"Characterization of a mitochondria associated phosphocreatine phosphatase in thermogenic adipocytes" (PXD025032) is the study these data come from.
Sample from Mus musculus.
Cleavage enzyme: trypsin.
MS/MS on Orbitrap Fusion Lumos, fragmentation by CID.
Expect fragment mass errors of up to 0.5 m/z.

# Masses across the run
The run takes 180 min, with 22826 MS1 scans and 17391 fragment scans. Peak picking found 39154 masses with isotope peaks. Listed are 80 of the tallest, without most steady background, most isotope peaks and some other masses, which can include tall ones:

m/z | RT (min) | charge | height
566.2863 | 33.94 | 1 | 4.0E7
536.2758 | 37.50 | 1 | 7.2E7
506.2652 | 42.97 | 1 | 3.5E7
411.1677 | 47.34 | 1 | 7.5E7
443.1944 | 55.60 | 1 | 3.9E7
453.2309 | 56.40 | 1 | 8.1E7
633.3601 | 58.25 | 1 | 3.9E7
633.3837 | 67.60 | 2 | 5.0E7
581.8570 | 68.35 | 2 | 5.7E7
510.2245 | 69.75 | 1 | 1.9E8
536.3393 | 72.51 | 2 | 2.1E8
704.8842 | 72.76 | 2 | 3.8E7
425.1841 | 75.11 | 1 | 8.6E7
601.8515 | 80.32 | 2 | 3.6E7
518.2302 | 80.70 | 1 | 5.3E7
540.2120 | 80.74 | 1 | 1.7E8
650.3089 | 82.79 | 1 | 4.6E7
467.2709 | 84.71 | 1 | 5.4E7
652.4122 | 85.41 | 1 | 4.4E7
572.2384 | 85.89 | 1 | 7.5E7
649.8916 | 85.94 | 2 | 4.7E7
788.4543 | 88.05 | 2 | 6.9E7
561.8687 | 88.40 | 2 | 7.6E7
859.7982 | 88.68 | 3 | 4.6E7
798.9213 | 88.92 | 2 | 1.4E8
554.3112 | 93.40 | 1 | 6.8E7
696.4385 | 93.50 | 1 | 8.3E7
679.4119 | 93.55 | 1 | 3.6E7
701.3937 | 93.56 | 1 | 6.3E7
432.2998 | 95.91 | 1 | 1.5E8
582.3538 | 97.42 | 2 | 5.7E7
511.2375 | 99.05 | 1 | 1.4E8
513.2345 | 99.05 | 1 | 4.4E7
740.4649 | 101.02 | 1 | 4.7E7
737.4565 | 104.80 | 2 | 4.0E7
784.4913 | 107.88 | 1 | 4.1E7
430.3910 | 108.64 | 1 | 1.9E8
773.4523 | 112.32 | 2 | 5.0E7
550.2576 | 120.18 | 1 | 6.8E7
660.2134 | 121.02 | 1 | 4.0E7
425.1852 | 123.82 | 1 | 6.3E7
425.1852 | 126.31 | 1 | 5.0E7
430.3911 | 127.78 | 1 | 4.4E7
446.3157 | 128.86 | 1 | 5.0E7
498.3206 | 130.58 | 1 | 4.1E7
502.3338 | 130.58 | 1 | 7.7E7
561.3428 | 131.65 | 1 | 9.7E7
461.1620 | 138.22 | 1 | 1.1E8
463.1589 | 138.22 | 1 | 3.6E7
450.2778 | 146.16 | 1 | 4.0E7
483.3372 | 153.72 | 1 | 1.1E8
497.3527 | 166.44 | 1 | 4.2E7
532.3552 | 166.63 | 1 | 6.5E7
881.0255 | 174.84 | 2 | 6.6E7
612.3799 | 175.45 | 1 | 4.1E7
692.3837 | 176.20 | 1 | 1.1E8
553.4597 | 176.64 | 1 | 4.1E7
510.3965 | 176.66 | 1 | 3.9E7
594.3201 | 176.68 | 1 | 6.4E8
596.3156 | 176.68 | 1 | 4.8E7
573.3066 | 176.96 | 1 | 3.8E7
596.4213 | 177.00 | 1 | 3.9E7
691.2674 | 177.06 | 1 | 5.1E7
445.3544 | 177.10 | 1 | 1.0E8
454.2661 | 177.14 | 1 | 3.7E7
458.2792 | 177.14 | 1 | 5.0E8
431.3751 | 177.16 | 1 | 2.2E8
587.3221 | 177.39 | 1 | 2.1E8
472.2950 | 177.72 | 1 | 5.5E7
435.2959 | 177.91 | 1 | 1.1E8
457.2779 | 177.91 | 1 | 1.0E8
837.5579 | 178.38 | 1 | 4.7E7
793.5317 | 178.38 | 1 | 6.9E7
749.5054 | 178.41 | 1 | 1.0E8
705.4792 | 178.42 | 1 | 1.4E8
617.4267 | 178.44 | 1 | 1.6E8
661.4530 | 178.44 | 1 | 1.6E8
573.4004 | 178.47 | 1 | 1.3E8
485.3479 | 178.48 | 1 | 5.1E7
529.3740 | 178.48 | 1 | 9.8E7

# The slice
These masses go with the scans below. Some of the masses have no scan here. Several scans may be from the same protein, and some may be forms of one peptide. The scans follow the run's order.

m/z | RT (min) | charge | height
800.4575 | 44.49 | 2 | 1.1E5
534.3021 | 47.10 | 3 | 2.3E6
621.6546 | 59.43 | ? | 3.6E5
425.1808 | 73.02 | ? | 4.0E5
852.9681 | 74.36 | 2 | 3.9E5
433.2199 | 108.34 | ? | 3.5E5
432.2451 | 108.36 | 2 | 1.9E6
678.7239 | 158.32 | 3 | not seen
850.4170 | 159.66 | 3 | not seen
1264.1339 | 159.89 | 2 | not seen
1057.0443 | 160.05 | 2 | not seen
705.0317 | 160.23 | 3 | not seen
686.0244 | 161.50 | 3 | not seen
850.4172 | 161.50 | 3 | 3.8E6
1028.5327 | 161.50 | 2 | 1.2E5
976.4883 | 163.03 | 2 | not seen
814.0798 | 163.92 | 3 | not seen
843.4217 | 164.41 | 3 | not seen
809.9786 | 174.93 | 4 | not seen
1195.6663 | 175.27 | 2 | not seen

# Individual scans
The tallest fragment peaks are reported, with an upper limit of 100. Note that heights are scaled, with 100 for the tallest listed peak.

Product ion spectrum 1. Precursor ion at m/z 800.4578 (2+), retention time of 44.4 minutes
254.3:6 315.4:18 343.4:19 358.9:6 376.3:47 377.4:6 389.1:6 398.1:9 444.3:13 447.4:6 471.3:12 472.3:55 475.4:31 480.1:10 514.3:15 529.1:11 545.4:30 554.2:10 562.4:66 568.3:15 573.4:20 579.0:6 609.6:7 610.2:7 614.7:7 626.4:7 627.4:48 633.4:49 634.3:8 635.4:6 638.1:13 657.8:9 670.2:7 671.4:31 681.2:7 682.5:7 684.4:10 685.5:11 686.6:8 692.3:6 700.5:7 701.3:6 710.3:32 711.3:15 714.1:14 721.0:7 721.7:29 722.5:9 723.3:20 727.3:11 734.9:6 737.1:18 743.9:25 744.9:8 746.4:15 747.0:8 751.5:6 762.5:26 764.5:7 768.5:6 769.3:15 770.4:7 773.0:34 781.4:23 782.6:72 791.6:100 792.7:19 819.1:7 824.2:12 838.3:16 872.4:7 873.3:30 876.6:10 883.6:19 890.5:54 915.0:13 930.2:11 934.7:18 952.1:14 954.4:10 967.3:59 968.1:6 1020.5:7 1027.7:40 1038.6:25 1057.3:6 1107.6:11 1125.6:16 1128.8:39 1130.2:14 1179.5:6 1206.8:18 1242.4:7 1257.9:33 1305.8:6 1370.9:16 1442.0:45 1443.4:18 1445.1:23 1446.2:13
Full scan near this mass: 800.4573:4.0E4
Fragment ions: 376.3 = y1 +K(+229.16), 475.4 = y2 +V, 562.4 = y3 +S, 633.4 = y4 +A, 762.5 = y5 +E, 890.5 = y6 +Q, 1027.7 = y7 +H, 514.3 = y7++, 1128.8 = y8 +T, 1257.9 = y9 +E, 343.4 = b1 +(+229.16)-L, 472.3 = b2 +E, 573.4 = b3 +T, 710.3 = b4 +H, 1038.6 = b7 +QEA, 1125.6 = b8 +S, 692.3 = b4-H2O, 1020.5 = b7-H2O, 1107.6 = b8-H2O, 1206.8 = b9-H2O, 315.4 = a1, 444.3 = a2, 545.4 = a3, 682.5 = a4, 791.6 = precursor-H2O++, 377.4 = y1 M+1, 634.3 = y4 M+1, 711.3 = b4 M+1
Rank 1: (+229.16)-LETHQEASVK(+229.16) (secure, 99%)
Protein: Hexokinase-4 (Gck, P52792)

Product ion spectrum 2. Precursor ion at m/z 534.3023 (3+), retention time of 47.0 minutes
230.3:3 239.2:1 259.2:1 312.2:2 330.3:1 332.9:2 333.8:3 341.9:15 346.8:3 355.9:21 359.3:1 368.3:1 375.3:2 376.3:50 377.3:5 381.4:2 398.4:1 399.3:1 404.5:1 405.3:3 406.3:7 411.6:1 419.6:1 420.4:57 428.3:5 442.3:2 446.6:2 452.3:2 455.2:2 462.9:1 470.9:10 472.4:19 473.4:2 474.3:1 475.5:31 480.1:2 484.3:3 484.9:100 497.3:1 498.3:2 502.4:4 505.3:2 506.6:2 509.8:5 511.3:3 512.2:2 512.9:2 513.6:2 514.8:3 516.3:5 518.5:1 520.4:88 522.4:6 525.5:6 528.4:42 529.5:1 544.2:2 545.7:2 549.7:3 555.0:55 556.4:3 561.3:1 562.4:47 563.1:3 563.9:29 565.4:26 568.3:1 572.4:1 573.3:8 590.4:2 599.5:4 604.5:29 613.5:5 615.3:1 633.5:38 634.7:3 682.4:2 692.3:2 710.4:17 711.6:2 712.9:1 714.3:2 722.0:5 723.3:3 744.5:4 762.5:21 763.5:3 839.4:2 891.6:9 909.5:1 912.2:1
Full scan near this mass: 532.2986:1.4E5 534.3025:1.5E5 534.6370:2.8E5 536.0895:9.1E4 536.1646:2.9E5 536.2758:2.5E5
Compared with scan 1, the neutral mass is about 0.98 Da heavier. Shared peaks include that scan's b2, b3, b4, y1, y2, y3, y4 and y5.
Fragment ions: 376.3 = y1 +K(+229.16), 475.5 = y2 +V, 562.4 = y3 +S, 633.5 = y4 +A, 762.5 = y5 +E, 891.6 = y6 +Q(+0.98), 514.8 = y7++ +H, 565.4 = y8++ +T, 472.4 = b2 +(+229.16)-LE, 573.3 = b3 +T, 710.4 = b4 +H, 355.9 = b4++, 420.4 = b5++ +Q(+0.98), 484.9 = b6++ +E, 520.4 = b7++ +A, 563.9 = b8++ +S, 613.5 = b9++ +V, 744.5 = y5-H2O, 555.0 = b8-H2O++, 604.5 = b9-H2O++, 528.4 = precursor-H2O+++, 377.3 = y1 M+1, 473.4 = b2 M+1, 711.6 = b4 M+1, 763.5 = y5 M+1
Rank 1: (+229.16)-LETHQ(+0.98)EASVK(+229.16) (secure, 99%)
Protein: Hexokinase-4 (Gck, P52792)

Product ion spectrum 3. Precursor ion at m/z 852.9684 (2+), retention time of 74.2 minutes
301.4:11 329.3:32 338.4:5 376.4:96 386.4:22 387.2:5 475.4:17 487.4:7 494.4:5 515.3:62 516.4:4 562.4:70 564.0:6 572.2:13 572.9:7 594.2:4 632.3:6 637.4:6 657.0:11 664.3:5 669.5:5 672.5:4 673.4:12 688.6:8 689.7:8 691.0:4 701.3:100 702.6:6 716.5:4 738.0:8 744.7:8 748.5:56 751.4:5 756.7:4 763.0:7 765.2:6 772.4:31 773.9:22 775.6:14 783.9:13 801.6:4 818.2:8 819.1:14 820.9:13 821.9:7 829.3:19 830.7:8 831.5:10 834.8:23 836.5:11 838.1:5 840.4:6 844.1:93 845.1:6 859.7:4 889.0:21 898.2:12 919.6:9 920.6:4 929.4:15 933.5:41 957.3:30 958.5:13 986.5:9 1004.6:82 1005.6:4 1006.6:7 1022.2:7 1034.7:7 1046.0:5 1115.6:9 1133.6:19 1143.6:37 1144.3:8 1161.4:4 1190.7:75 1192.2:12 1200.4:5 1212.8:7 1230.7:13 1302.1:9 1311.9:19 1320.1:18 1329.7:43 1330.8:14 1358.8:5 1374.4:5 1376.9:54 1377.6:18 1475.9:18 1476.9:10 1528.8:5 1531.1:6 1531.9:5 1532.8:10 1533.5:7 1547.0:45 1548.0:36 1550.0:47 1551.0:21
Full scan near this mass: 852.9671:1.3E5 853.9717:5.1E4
Fragment ions: 376.4 = y1 +K(+229.16), 475.4 = y2 +V, 562.4 = y3 +S, 748.5 = y4 +W, 933.5 = y6 +GQ, 1004.6 = y7 +A, 1133.6 = y8 +E, 1190.7 = y9 +G, 1376.9 = y11 +GE, 329.3 = b1 +(+229.16)-V, 386.4 = b2 +G, 515.3 = b3 +E, 572.2 = b4 +G, 701.3 = b5 +E, 772.4 = b6 +A, 1143.6 = b9 +GQW, 1230.7 = b10 +S, 1329.7 = b11 +V, 986.5 = y7-H2O, 1358.8 = y11-H2O, 301.4 = a1, 487.4 = a3, 673.4 = a5, 1115.6 = a9 or y8-H2O, 844.1 = precursor-H2O++, 387.2 = b2 M+1, 516.4 = b3 M+1, 1005.6 = y7 M+1, 1330.8 = b11 M+1
Rank 1: (+229.16)-VGEGEAGQWSVK(+229.16) (secure, 99%)
Protein: Hexokinase-4 (Gck, P52792)

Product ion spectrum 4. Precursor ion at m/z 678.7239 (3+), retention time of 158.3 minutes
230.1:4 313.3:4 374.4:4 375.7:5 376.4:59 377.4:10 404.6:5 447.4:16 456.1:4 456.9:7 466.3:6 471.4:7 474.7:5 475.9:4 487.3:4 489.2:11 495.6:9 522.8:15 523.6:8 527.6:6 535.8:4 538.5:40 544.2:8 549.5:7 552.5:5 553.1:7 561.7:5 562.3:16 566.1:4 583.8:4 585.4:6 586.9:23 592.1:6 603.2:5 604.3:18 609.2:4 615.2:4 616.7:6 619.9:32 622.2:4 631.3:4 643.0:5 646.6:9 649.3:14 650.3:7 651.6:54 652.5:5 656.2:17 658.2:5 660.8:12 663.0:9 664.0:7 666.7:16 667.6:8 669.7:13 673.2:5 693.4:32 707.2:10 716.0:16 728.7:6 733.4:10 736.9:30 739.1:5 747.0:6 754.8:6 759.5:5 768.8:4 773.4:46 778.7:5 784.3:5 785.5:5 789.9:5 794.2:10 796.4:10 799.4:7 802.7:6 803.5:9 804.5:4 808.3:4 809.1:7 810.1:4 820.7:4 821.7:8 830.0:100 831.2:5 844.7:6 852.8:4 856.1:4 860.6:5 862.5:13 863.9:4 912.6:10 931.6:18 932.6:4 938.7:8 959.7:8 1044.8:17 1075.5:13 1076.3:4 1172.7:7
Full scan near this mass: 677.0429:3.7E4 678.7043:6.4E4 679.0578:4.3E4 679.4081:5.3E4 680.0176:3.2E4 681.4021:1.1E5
Fragment ions: 376.4 = y1 +K(+229.16), 489.2 = y2 +L, 604.3 = y3 +D, 733.4 = y4 +E, 862.5 = y5 +E, 495.6 = y6++ +Q, 789.9 = y11++, 656.2 = b4, 803.5 = b5 +F, 931.6 = b6 +Q, 1044.8 = b7 +L, 522.8 = b7++, 1172.7 = b8 +Q, 586.9 = b8++, 651.6 = b9++ +E, 716.0 = b10++ +E, 773.4 = b11++ +D, 830.0 = b12++ +L, 785.5 = b5-H2O, 377.4 = y1 M+1, 804.5 = b5 M+1, 932.6 = b6 M+1
Rank 1: (+229.16)-ILAEFQLQEEDLK(+229.16) (secure, 99%)
Protein: Hexokinase-4 (Gck, P52792)

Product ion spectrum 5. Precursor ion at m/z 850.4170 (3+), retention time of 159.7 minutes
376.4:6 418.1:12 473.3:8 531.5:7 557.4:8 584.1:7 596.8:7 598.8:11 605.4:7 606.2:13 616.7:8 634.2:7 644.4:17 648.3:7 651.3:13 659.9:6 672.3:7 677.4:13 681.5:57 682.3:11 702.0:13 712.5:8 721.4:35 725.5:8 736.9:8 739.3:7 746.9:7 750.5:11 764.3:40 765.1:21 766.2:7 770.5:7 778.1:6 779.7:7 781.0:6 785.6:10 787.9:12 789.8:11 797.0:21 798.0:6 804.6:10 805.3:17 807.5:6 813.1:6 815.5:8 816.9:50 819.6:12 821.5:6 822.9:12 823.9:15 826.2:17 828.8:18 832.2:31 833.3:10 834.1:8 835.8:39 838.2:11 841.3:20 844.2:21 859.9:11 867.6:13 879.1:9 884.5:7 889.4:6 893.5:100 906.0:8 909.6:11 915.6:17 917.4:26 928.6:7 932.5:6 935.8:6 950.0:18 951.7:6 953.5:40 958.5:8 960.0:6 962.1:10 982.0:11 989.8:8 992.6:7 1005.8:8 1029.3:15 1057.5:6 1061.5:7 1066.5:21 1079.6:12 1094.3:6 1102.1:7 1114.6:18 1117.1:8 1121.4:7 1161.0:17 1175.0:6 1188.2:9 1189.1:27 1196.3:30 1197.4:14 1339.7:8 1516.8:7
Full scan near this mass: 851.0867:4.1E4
Fragment ions: no ion series assigned
Rank 1: no peptide assigned

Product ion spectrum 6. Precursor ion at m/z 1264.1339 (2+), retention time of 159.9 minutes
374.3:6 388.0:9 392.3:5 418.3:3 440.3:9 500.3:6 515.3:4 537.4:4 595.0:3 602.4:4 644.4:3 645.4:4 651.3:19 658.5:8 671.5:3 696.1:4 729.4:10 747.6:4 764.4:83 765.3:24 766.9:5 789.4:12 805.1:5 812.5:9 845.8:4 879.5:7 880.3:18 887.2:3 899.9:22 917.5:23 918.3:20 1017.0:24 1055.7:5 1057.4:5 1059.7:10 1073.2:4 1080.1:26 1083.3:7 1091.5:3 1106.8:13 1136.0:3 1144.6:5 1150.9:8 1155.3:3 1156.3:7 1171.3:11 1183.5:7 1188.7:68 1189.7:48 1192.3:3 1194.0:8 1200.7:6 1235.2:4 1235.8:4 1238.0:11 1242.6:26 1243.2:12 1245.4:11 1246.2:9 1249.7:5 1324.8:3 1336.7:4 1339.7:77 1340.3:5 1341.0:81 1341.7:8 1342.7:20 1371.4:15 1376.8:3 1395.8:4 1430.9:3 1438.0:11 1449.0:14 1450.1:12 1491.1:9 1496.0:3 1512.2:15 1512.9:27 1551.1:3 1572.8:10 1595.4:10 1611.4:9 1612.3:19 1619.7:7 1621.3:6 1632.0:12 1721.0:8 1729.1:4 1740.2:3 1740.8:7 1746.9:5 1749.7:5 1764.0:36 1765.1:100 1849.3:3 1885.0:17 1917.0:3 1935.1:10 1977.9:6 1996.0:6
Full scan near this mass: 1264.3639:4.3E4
Fragment ions: 537.4 = y4, 651.3 = y6 +GG, 764.4 = y7 +L, 879.5 = y8 +D, 1339.7 = y12, 515.3 = b3 +(+229.16)-STP, 644.4 = b4 +E, 917.5 = b7 +GSE, 1188.7 = b10 +VGD, 1449.0 = b12 +FL, 1764.0 = b15 +SLD, 1996.0 = y19-NH3, 1430.9 = b12-H2O, 765.3 = y7 M+1, 1189.7 = b10 M+1, 1450.1 = b12 M+1
Rank 1: (+229.16)-STPEGSEVGDFLSLDLGGTNFR (secure, 99%)
Protein: Hexokinase-4 (Gck, P52792)

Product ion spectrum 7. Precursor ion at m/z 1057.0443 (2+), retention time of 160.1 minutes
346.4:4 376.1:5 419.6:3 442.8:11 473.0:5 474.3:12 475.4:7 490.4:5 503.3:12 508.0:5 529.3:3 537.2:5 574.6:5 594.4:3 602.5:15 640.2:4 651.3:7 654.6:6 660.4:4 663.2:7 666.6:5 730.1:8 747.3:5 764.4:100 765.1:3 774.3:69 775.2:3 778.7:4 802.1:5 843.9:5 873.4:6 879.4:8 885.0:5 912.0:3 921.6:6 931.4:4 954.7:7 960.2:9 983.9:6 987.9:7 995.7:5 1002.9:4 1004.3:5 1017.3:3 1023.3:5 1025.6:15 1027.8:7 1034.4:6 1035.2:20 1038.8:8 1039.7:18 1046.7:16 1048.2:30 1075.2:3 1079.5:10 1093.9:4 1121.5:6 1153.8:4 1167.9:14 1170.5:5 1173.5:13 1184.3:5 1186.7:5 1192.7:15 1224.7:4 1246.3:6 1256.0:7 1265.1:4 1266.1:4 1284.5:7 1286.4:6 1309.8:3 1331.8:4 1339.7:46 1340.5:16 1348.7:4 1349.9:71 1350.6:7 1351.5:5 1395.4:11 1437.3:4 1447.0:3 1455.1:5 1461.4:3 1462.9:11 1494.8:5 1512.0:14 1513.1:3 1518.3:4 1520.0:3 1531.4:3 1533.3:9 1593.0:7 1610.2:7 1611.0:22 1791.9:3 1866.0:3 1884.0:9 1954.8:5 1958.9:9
Compared with scan 6, the neutral mass is about 414.18 Da lighter. Shared peaks include scan 6's y4, y6, y7, y8 and y12. Moved by the same mass: that scan's b7 to 503.3 (b3 here), b10 to 774.3 (b6 here), b15 to 1349.9 (b11 here).
Fragment ions: 537.2 = y4, 594.4 = y5 +G, 651.3 = y6 +G, 764.4 = y7 +L, 879.4 = y8 +D, 1079.5 = y10 +SL, 1192.7 = y11 +L, 1339.7 = y12 +F, 1512.0 = y14 +GD, 1611.0 = y15 +V, 503.3 = b3 +(+229.16)-GSE, 602.5 = b4 +V, 774.3 = b6 +GD, 921.6 = b7 +F, 1349.9 = b11, 1462.9 = b12 +L, 1520.0 = b13 +G, 1791.9 = b16 +GTN, 1494.8 = y14-NH3, 1593.0 = y15-H2O, 1331.8 = b11-H2O, 346.4 = a2, 1048.2 = precursor-H2O++, 775.2 = b6 M+1, 1513.1 = y14 M+1
Rank 1: (+229.16)-GSEVGDFLSLDLGGTNFR (secure, 99%)
Protein: Hexokinase-4 (Gck, P52792)

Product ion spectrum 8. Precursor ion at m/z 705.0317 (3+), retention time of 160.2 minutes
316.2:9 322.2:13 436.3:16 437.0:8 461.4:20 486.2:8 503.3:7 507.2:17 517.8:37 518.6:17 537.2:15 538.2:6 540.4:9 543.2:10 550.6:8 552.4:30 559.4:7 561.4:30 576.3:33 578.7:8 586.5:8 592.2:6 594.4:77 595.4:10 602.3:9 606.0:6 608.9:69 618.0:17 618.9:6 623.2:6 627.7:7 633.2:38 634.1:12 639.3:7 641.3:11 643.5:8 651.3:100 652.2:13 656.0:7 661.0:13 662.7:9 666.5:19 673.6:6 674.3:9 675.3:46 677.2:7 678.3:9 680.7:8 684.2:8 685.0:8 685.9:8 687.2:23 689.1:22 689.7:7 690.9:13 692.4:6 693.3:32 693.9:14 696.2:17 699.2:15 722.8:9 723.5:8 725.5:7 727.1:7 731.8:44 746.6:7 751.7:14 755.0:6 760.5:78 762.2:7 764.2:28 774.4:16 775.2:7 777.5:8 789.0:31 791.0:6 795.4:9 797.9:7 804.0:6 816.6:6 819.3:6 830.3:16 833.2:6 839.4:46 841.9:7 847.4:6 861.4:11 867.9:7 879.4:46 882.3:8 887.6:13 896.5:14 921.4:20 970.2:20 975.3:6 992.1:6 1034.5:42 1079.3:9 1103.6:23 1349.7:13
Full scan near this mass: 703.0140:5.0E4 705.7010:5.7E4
Same neutral mass as scan 7, in a different charge state and at about the same time. Shared peaks include scan 7's b6, b7, b11, y4, y5, y6, y7 and y8.
Fragment ions: 322.2 = y2 +FR, 436.3 = y3 +N, 537.2 = y4 +T, 594.4 = y5 +G, 651.3 = y6 +G, 764.2 = y7 +L, 879.4 = y8 +D, 540.4 = y10++ +SL, 503.3 = b3 +(+229.16)-GSE, 602.3 = b4 +V, 774.4 = b6 +GD, 921.4 = b7 +F, 461.4 = b7++, 1034.5 = b8 +L, 517.8 = b8++, 561.4 = b9++ +S, 618.0 = b10++ +L, 1349.7 = b11 +D, 675.3 = b11++, 731.8 = b12++ +L, 760.5 = b13++ +G, 789.0 = b14++ +G, 839.4 = b15++ +T, 896.5 = b16++ +N, 970.2 = b17++ +F, 576.3 = y5-H2O, 641.3 = b5-H2O, 552.4 = b9-H2O++, 608.9 = b10-H2O++, 722.8 = b12-H2O++, 830.3 = b15-H2O++, 887.6 = b16-H2O++, 861.4 = y16-H2O++ or y8-H2O, 699.2 = precursor-H2O+++, 538.2 = y4 M+1, 595.4 = y5 M+1, 652.2 = y6 M+1, 775.2 = b6 M+1
Rank 1: (+229.16)-GSEVGDFLSLDLGGTNFR (secure, 99%)
Protein: Hexokinase-4 (Gck, P52792)

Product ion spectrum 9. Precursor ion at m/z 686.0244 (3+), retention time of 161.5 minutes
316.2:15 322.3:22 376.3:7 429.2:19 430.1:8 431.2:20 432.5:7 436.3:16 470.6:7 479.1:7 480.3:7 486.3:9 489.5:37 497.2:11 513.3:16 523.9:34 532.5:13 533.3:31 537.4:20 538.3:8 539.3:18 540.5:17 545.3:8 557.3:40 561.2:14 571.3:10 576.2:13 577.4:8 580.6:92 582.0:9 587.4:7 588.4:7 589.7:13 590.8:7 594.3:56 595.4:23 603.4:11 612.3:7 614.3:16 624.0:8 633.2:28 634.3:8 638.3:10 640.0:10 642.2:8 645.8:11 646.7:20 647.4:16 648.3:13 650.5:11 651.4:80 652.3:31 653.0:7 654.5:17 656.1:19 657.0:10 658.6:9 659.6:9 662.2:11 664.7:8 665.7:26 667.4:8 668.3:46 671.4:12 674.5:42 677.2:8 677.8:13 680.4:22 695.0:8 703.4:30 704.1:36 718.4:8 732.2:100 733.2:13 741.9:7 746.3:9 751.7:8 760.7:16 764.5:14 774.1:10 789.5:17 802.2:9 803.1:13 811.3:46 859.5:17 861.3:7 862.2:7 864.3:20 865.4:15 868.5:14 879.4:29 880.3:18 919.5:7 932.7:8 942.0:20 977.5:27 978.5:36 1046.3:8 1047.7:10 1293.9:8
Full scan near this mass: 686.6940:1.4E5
Relative to scan 8, this peptide measures about 57.02 Da lighter. Recurring here: that scan's y2, y3, y4, y5, y6, y7 and y8. Moved by the same mass, divided by the ion's charge: scan 8's b4 to 545.3 (b3 here), b8 to 977.5 (b7 here), b8++ to 489.5 (b7++ here), b11++ to 646.7 (b10++ here), b12++ to 703.4 (b11++ here).
Fragment ions: 322.3 = y2 +FR, 436.3 = y3 +N, 537.4 = y4 +T, 594.3 = y5 +G, 651.4 = y6 +G, 764.5 = y7 +L, 879.4 = y8 +D, 497.2 = y9++ +L, 545.3 = b3 +(+229.16)-SEV, 977.5 = b7, 489.5 = b7++, 646.7 = b10++ +SLD, 703.4 = b11++ +L, 732.2 = b12++ +G, 760.7 = b13++ +G, 811.3 = b14++ +T, 576.2 = y5-H2O, 746.3 = y7-H2O, 523.9 = b8-H2O++, 580.6 = b9-H2O++, 932.7 = b16-H2O++, 680.4 = precursor-H2O+++, 538.3 = y4 M+1, 595.4 = y5 M+1, 652.3 = y6 M+1, 880.3 = y8 M+1
Rank 1: (+229.16)-SEVGDFLSLDLGGTNFR (secure, 99%)
Protein: Hexokinase-4 (Gck, P52792)

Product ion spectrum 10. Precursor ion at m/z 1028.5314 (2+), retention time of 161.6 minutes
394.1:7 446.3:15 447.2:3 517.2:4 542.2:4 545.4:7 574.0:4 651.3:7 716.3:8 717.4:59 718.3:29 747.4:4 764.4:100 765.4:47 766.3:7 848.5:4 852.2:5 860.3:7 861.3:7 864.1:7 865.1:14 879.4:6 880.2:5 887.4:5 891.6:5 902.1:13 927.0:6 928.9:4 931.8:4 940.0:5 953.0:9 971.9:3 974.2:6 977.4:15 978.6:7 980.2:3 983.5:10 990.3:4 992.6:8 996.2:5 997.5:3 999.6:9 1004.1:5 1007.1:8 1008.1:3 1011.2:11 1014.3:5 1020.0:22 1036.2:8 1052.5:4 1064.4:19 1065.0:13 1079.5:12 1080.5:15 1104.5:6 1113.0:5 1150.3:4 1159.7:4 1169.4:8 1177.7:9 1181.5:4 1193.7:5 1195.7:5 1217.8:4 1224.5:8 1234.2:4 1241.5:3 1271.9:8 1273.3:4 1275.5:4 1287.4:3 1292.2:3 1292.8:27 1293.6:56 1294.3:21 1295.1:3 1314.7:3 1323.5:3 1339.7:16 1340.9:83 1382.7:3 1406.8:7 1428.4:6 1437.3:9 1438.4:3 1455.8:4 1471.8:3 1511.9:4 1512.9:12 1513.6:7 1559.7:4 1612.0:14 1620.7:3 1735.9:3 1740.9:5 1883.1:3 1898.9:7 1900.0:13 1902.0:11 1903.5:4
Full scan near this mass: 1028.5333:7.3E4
Same neutral mass as scan 9, in a different charge state and at about the same time. The peaks in common include that scan's b3, b7, y6, y7 and y8.
Fragment ions: 651.3 = y6, 764.4 = y7 +L, 879.4 = y8 +D, 992.6 = y9 +L, 1079.5 = y10 +S, 1339.7 = y12 +FL, 1511.9 = y14 +GD, 446.3 = b2 +(+229.16)-SE, 545.4 = b3 +V, 717.4 = b5 +GD, 977.4 = b7 +FL, 1064.4 = b8 +S, 1177.7 = b9 +L, 1292.8 = b10 +D, 1620.7 = b14, 1159.7 = b9-H2O, 517.2 = a3, 447.2 = b2 M+1, 718.3 = b5 M+1, 765.4 = y7 M+1, 978.6 = b7 M+1
Rank 1: (+229.16)-SEVGDFLSLDLGGTNFR (secure, 99%)
Protein: Hexokinase-4 (Gck, P52792)

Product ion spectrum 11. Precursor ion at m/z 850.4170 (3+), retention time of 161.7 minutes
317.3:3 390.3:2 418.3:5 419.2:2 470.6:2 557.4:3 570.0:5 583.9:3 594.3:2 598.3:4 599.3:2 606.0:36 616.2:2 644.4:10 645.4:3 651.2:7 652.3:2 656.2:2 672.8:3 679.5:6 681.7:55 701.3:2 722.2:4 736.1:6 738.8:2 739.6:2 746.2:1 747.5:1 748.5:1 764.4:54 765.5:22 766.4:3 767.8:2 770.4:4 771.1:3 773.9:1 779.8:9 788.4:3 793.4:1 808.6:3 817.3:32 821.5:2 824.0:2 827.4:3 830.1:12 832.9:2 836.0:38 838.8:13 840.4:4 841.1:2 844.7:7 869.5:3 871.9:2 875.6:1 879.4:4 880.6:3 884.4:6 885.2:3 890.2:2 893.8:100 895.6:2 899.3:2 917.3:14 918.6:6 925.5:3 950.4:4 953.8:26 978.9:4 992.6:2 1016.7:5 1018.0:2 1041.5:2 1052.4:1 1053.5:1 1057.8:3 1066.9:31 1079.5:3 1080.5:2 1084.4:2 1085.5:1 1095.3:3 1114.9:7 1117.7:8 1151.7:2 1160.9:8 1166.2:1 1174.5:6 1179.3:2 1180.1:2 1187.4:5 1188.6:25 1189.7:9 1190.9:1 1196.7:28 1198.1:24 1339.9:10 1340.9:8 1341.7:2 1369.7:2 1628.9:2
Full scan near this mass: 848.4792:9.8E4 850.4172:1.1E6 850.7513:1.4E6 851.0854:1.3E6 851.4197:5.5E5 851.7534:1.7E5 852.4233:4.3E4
Fragment ions: no ion series assigned
Rank 1: no peptide assigned

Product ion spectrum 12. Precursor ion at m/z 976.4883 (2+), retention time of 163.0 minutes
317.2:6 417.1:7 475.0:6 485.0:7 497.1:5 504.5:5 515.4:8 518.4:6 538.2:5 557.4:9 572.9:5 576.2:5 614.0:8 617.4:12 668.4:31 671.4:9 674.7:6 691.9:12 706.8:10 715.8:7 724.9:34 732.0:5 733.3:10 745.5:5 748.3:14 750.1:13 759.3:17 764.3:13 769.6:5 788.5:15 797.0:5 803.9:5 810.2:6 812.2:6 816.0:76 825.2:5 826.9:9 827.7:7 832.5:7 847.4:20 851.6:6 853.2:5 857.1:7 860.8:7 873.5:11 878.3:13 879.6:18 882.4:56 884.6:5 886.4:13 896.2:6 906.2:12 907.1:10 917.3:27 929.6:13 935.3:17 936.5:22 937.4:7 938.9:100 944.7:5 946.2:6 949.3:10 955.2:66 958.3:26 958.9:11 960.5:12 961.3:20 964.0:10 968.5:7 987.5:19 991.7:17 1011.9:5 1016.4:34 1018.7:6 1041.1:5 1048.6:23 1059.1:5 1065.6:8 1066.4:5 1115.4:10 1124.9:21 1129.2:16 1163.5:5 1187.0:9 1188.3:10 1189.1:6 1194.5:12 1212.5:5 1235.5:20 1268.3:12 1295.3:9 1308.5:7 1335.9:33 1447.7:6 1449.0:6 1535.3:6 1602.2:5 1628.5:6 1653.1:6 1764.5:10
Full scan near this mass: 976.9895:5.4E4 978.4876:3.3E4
Relative to scan 6, the neutral mass is about 575.29 Da lighter. Recurring here: scan 6's b3 and b7. Shifted by that mass: scan 6's y12 to 764.3 (y7 here).
Fragment ions: 504.5 = y5, 617.4 = y6 +L, 764.3 = y7 +F, 879.6 = y8 +D, 936.5 = y9 +G, 317.2 = b1 +(+229.16)-S, 515.4 = b3 +TP, 788.5 = b6 +EGS, 917.3 = b7 +E, 1016.4 = b8 +V, 1335.9 = b11 +GDF, 937.4 = y9 M+1
Rank 1: (+229.16)-STPEGSEVGDFLSLDLG (probable, 90%)
Protein: Hexokinase-4 (Gck, P52792)

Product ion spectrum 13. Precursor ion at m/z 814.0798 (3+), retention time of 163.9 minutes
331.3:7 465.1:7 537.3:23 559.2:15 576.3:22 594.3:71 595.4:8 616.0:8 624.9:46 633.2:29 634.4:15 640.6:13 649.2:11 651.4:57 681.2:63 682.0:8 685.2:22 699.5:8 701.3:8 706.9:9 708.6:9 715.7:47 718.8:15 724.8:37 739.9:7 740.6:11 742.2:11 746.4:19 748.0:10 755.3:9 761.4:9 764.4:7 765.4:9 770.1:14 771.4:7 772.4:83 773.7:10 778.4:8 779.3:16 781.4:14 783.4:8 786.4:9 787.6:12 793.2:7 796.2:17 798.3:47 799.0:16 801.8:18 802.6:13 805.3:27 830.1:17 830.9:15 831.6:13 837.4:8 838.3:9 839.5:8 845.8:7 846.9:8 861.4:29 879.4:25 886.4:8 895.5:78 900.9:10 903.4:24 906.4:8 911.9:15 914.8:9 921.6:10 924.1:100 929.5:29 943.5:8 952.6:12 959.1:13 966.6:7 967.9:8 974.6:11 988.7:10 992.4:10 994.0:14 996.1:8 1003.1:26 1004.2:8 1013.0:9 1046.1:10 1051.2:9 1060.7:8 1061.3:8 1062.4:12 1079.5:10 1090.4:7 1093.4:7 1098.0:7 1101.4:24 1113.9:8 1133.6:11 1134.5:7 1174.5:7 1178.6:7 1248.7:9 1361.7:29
Compared with scan 6, the neutral mass is about 87.04 Da lighter. Recurring here: that scan's y4, y6, y7 and y8. Shifted by that mass: that scan's b10 to 1101.4 (b9 here), b12 to 1361.7 (b11 here).
Fragment ions: 537.3 = y4, 594.3 = y5 +G, 651.4 = y6 +G, 764.4 = y7 +L, 879.4 = y8 +D, 992.4 = y9 +L, 1079.5 = y10 +S, 331.3 = b1 +(+229.16)-T, 701.3 = b5, 929.5 = b7 +EV, 1101.4 = b9 +GD, 1248.7 = b10 +F, 624.9 = b10++, 1361.7 = b11 +L, 681.2 = b11++, 724.8 = b12++ +S, 781.4 = b13++ +L, 895.5 = b15++ +DL, 924.1 = b16++ +G, 952.6 = b17++ +G, 1003.1 = b18++ +T, 1133.6 = b20++ +NF, 576.3 = y5-H2O, 746.4 = y7-H2O, 616.0 = b10-H2O++, 715.7 = b12-H2O++, 772.4 = b13-H2O++, 861.4 = y8-H2O or y16-H2O++, 595.4 = y5 M+1
Rank 1: (+229.16)-TPEGSEVGDFLSLDLGGTNFR (secure, 99%)
Protein: Hexokinase-4 (Gck, P52792)

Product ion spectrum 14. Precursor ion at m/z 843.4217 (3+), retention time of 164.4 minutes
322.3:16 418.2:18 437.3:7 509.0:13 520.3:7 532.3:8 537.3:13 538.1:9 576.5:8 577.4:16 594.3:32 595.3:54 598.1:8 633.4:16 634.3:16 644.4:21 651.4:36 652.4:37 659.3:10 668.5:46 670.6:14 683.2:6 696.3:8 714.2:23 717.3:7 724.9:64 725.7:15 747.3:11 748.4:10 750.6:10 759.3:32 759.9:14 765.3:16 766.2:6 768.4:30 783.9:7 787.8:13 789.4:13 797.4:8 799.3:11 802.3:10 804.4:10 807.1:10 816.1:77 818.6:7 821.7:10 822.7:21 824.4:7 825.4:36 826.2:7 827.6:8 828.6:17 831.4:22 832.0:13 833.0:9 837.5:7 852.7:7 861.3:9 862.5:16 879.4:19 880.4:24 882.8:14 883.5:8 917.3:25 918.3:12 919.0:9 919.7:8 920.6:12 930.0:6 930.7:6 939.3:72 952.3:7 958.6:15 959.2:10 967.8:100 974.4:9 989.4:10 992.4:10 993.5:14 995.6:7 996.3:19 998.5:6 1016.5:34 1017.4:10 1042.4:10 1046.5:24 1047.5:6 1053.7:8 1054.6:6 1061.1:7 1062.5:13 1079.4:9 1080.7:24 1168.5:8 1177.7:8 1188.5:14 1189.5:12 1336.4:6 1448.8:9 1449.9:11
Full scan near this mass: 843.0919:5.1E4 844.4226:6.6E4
Relative to scan 6, the neutral mass is about 0.99 Da heavier. Recurring here: that scan's b4, b10 and b12.
Fragment ions: 322.3 = y2 +FR, 437.3 = y3 +N(+0.98), 595.3 = y5 +GT, 652.4 = y6 +G, 765.3 = y7 +L, 880.4 = y8 +D, 993.5 = y9 +L, 418.2 = b2 +(+229.16)-ST, 644.4 = b4 +PE, 1016.5 = b8, 1188.5 = b10 +GD, 668.5 = b11++ +F, 1448.8 = b12 +L, 724.9 = b12++, 768.4 = b13++ +S, 825.4 = b14++ +L, 882.8 = b15++ +D, 939.3 = b16++ +L, 967.8 = b17++ +G, 996.3 = b18++ +G, 1046.5 = b19++ +T, 1177.7 = b21++ +N(+0.98)F, 520.3 = y4-H2O, 1062.5 = y10-H2O, 797.4 = y15-H2O++, 659.3 = b11-H2O++, 759.3 = b13-H2O++, 816.1 = b14-H2O++, 930.0 = b16-H2O++, 958.6 = b17-H2O++, 1168.5 = b21-H2O++, 837.5 = precursor-H2O+++, 766.2 = y7 M+1, 1017.4 = b8 M+1, 1189.5 = b10 M+1
Rank 1: (+229.16)-STPEGSEVGDFLSLDLGGTN(+0.98)FR (favoured, 80%); or (+229.16)-STPEGSEVGDFLSLDLGGTNFR picked at isotope +1 (outside chance, 15%)
Protein: Hexokinase-4 (Gck, P52792)

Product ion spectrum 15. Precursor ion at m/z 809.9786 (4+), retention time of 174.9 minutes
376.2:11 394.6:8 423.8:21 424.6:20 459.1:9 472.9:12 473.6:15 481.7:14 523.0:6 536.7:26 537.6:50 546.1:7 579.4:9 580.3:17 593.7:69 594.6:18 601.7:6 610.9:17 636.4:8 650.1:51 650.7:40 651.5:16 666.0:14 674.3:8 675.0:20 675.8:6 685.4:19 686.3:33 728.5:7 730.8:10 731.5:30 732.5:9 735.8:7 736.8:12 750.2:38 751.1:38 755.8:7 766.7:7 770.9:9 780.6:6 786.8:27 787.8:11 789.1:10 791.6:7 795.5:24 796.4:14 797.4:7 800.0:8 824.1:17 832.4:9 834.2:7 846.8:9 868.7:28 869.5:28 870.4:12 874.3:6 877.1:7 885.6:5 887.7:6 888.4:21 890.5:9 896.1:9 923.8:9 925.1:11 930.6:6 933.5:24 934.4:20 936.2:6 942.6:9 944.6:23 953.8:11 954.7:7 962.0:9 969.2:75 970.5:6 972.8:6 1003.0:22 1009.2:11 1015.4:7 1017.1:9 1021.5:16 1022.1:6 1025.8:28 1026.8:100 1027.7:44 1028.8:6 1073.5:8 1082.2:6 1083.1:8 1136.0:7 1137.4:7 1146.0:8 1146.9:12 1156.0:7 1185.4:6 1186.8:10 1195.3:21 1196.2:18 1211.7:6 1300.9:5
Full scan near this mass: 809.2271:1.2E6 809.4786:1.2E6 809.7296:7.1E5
Fragment ions: 376.2 = y1 +K(+229.16), 846.8 = y3 +LK(+229.16), 675.0 = y7++, 731.5 = y8++ +L, 795.5 = y9++ +Q, 933.5 = y11++ +EF, 969.2 = y12++ +A, 1025.8 = y13++ +L, 1082.2 = y14++ +I, 472.9 = b4++, 593.7 = b6++ +QI, 650.1 = b7++ +L, 685.4 = b8++ +A, 750.2 = b9++ +E, 887.7 = b11++ +FQ, 1195.3 = b16++
Rank 1: (+229.16)-EK(+229.16)VEQILAEFQLQ(+0.98)EEDLK(+229.16)K(+229.16) picked at isotope +2 (uncertain, 50%); or (+229.16)-EK(+229.16)VEQILAEFQ(+0.98)LQEEDLK(+229.16)K(+229.16) picked at isotope +2 (outside chance, 20%); or (+229.16)-EK(+229.16)VEQILAEFQLQEEDLK(+229.16)K(+229.16) picked at isotope +3 (outside chance, 20%)
Protein: Hexokinase-4 (Gck, P52792)

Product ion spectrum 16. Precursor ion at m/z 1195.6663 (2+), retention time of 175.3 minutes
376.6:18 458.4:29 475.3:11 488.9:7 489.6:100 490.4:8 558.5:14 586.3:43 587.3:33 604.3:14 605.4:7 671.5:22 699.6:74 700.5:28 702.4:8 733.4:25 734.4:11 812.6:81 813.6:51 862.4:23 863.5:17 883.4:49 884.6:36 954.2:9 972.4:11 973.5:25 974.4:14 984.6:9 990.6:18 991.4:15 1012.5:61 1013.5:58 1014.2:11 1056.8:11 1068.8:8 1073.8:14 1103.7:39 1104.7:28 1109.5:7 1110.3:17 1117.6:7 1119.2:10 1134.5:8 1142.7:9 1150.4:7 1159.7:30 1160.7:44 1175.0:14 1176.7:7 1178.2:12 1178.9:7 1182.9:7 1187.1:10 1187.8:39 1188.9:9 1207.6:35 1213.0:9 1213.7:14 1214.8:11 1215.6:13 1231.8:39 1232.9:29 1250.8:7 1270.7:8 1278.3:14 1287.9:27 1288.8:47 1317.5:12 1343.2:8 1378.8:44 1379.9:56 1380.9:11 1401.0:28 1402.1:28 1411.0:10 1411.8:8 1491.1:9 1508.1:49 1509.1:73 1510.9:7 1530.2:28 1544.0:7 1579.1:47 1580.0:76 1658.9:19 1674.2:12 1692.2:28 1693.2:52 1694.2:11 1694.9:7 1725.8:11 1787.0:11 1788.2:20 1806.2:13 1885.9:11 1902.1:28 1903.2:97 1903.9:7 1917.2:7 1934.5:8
Compared with scan 4, this peptide measures about 356.17 Da heavier. Shared peaks include that scan's y1, y2, y3, y4 and y5. Shifted by that mass: that scan's b4 to 1012.5 (b7 here), b5 to 1159.7 (b8 here), b6 to 1287.9 (b9 here), b7 to 1401.0 (b10 here).
Fragment ions: 376.6 = y1 +K(+229.16), 489.6 = y2 +L, 604.3 = y3 +D, 733.4 = y4 +E, 862.4 = y5 +E, 990.6 = y6 +Q, 1103.7 = y7 +L, 1231.8 = y8 +Q, 1378.8 = y9 +F, 1508.1 = y10 +E, 1579.1 = y11 +A, 1692.2 = y12 +L, 458.4 = b2 +(+229.16)-VE, 586.3 = b3 +Q, 699.6 = b4 +I, 812.6 = b5 +L, 883.4 = b6 +A, 1012.5 = b7 +E, 1159.7 = b8 +F, 1287.9 = b9 +Q, 1401.0 = b10 +L, 1787.0 = b13 +QEE, 1902.1 = b14 +D, 973.5 = y6-NH3, 1213.7 = y8-H2O, 1142.7 = b8-NH3, 1270.7 = b9-NH3, 1510.9 = b11-H2O, 558.5 = a3, 671.5 = a4, 984.6 = a7, 1187.1 = precursor-H2O++, 490.4 = y2 M+1, 605.4 = y3 M+1, 700.5 = b4 M+1, 734.4 = y4 M+1, 813.6 = b5 M+1, 974.4 = y6-NH3 M+1, 1104.7 = y7 M+1, 1214.8 = y8-H2O M+1, 1232.9 = y8 M+1, 1402.1 = b10 M+1
Rank 1: (+229.16)-VEQILAEFQLQEEDLK(+229.16) (secure, 99%)
Protein: Hexokinase-4 (Gck, P52792)

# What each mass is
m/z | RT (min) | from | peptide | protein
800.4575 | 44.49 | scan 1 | (+229.16)-LETHQEASVK(+229.16) | Gck
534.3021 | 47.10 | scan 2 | (+229.16)-LETHQ(+0.98)EASVK(+229.16) | Gck
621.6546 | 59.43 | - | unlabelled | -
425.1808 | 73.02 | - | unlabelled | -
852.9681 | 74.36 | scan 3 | (+229.16)-VGEGEAGQWSVK(+229.16) | Gck
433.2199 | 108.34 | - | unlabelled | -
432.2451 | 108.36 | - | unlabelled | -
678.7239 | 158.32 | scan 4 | (+229.16)-ILAEFQLQEEDLK(+229.16) | Gck
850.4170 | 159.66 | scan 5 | unlabelled | -
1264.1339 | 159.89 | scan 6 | (+229.16)-STPEGSEVGDFLSLDLGGTNFR | Gck
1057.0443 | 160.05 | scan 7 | (+229.16)-GSEVGDFLSLDLGGTNFR | Gck
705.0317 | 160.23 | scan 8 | (+229.16)-GSEVGDFLSLDLGGTNFR | Gck
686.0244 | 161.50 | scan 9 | (+229.16)-SEVGDFLSLDLGGTNFR | Gck
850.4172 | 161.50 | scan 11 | unlabelled | -
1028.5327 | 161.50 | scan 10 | (+229.16)-SEVGDFLSLDLGGTNFR | Gck
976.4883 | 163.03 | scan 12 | (+229.16)-STPEGSEVGDFLSLDLG | Gck
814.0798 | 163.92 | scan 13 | (+229.16)-TPEGSEVGDFLSLDLGGTNFR | Gck
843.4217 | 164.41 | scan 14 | (+229.16)-STPEGSEVGDFLSLDLGGTN(+0.98)FR (uncertain) | Gck
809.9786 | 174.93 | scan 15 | (+229.16)-EK(+229.16)VEQILAEFQLQ(+0.98)EEDLK(+229.16)K(+229.16) picked at isotope +2 (uncertain) | Gck
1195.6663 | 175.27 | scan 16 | (+229.16)-VEQILAEFQLQEEDLK(+229.16) | Gck

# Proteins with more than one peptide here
- Scans 1, 2, 3, 4, 6, 7, 8, 9, 10, 12, 13, 14, 15 and 16: 10 peptides of Hexokinase-4 (Gck, P52792). These scans cover residues 14-32, 47-56, 64-85 and 91-102 of its 465 residues.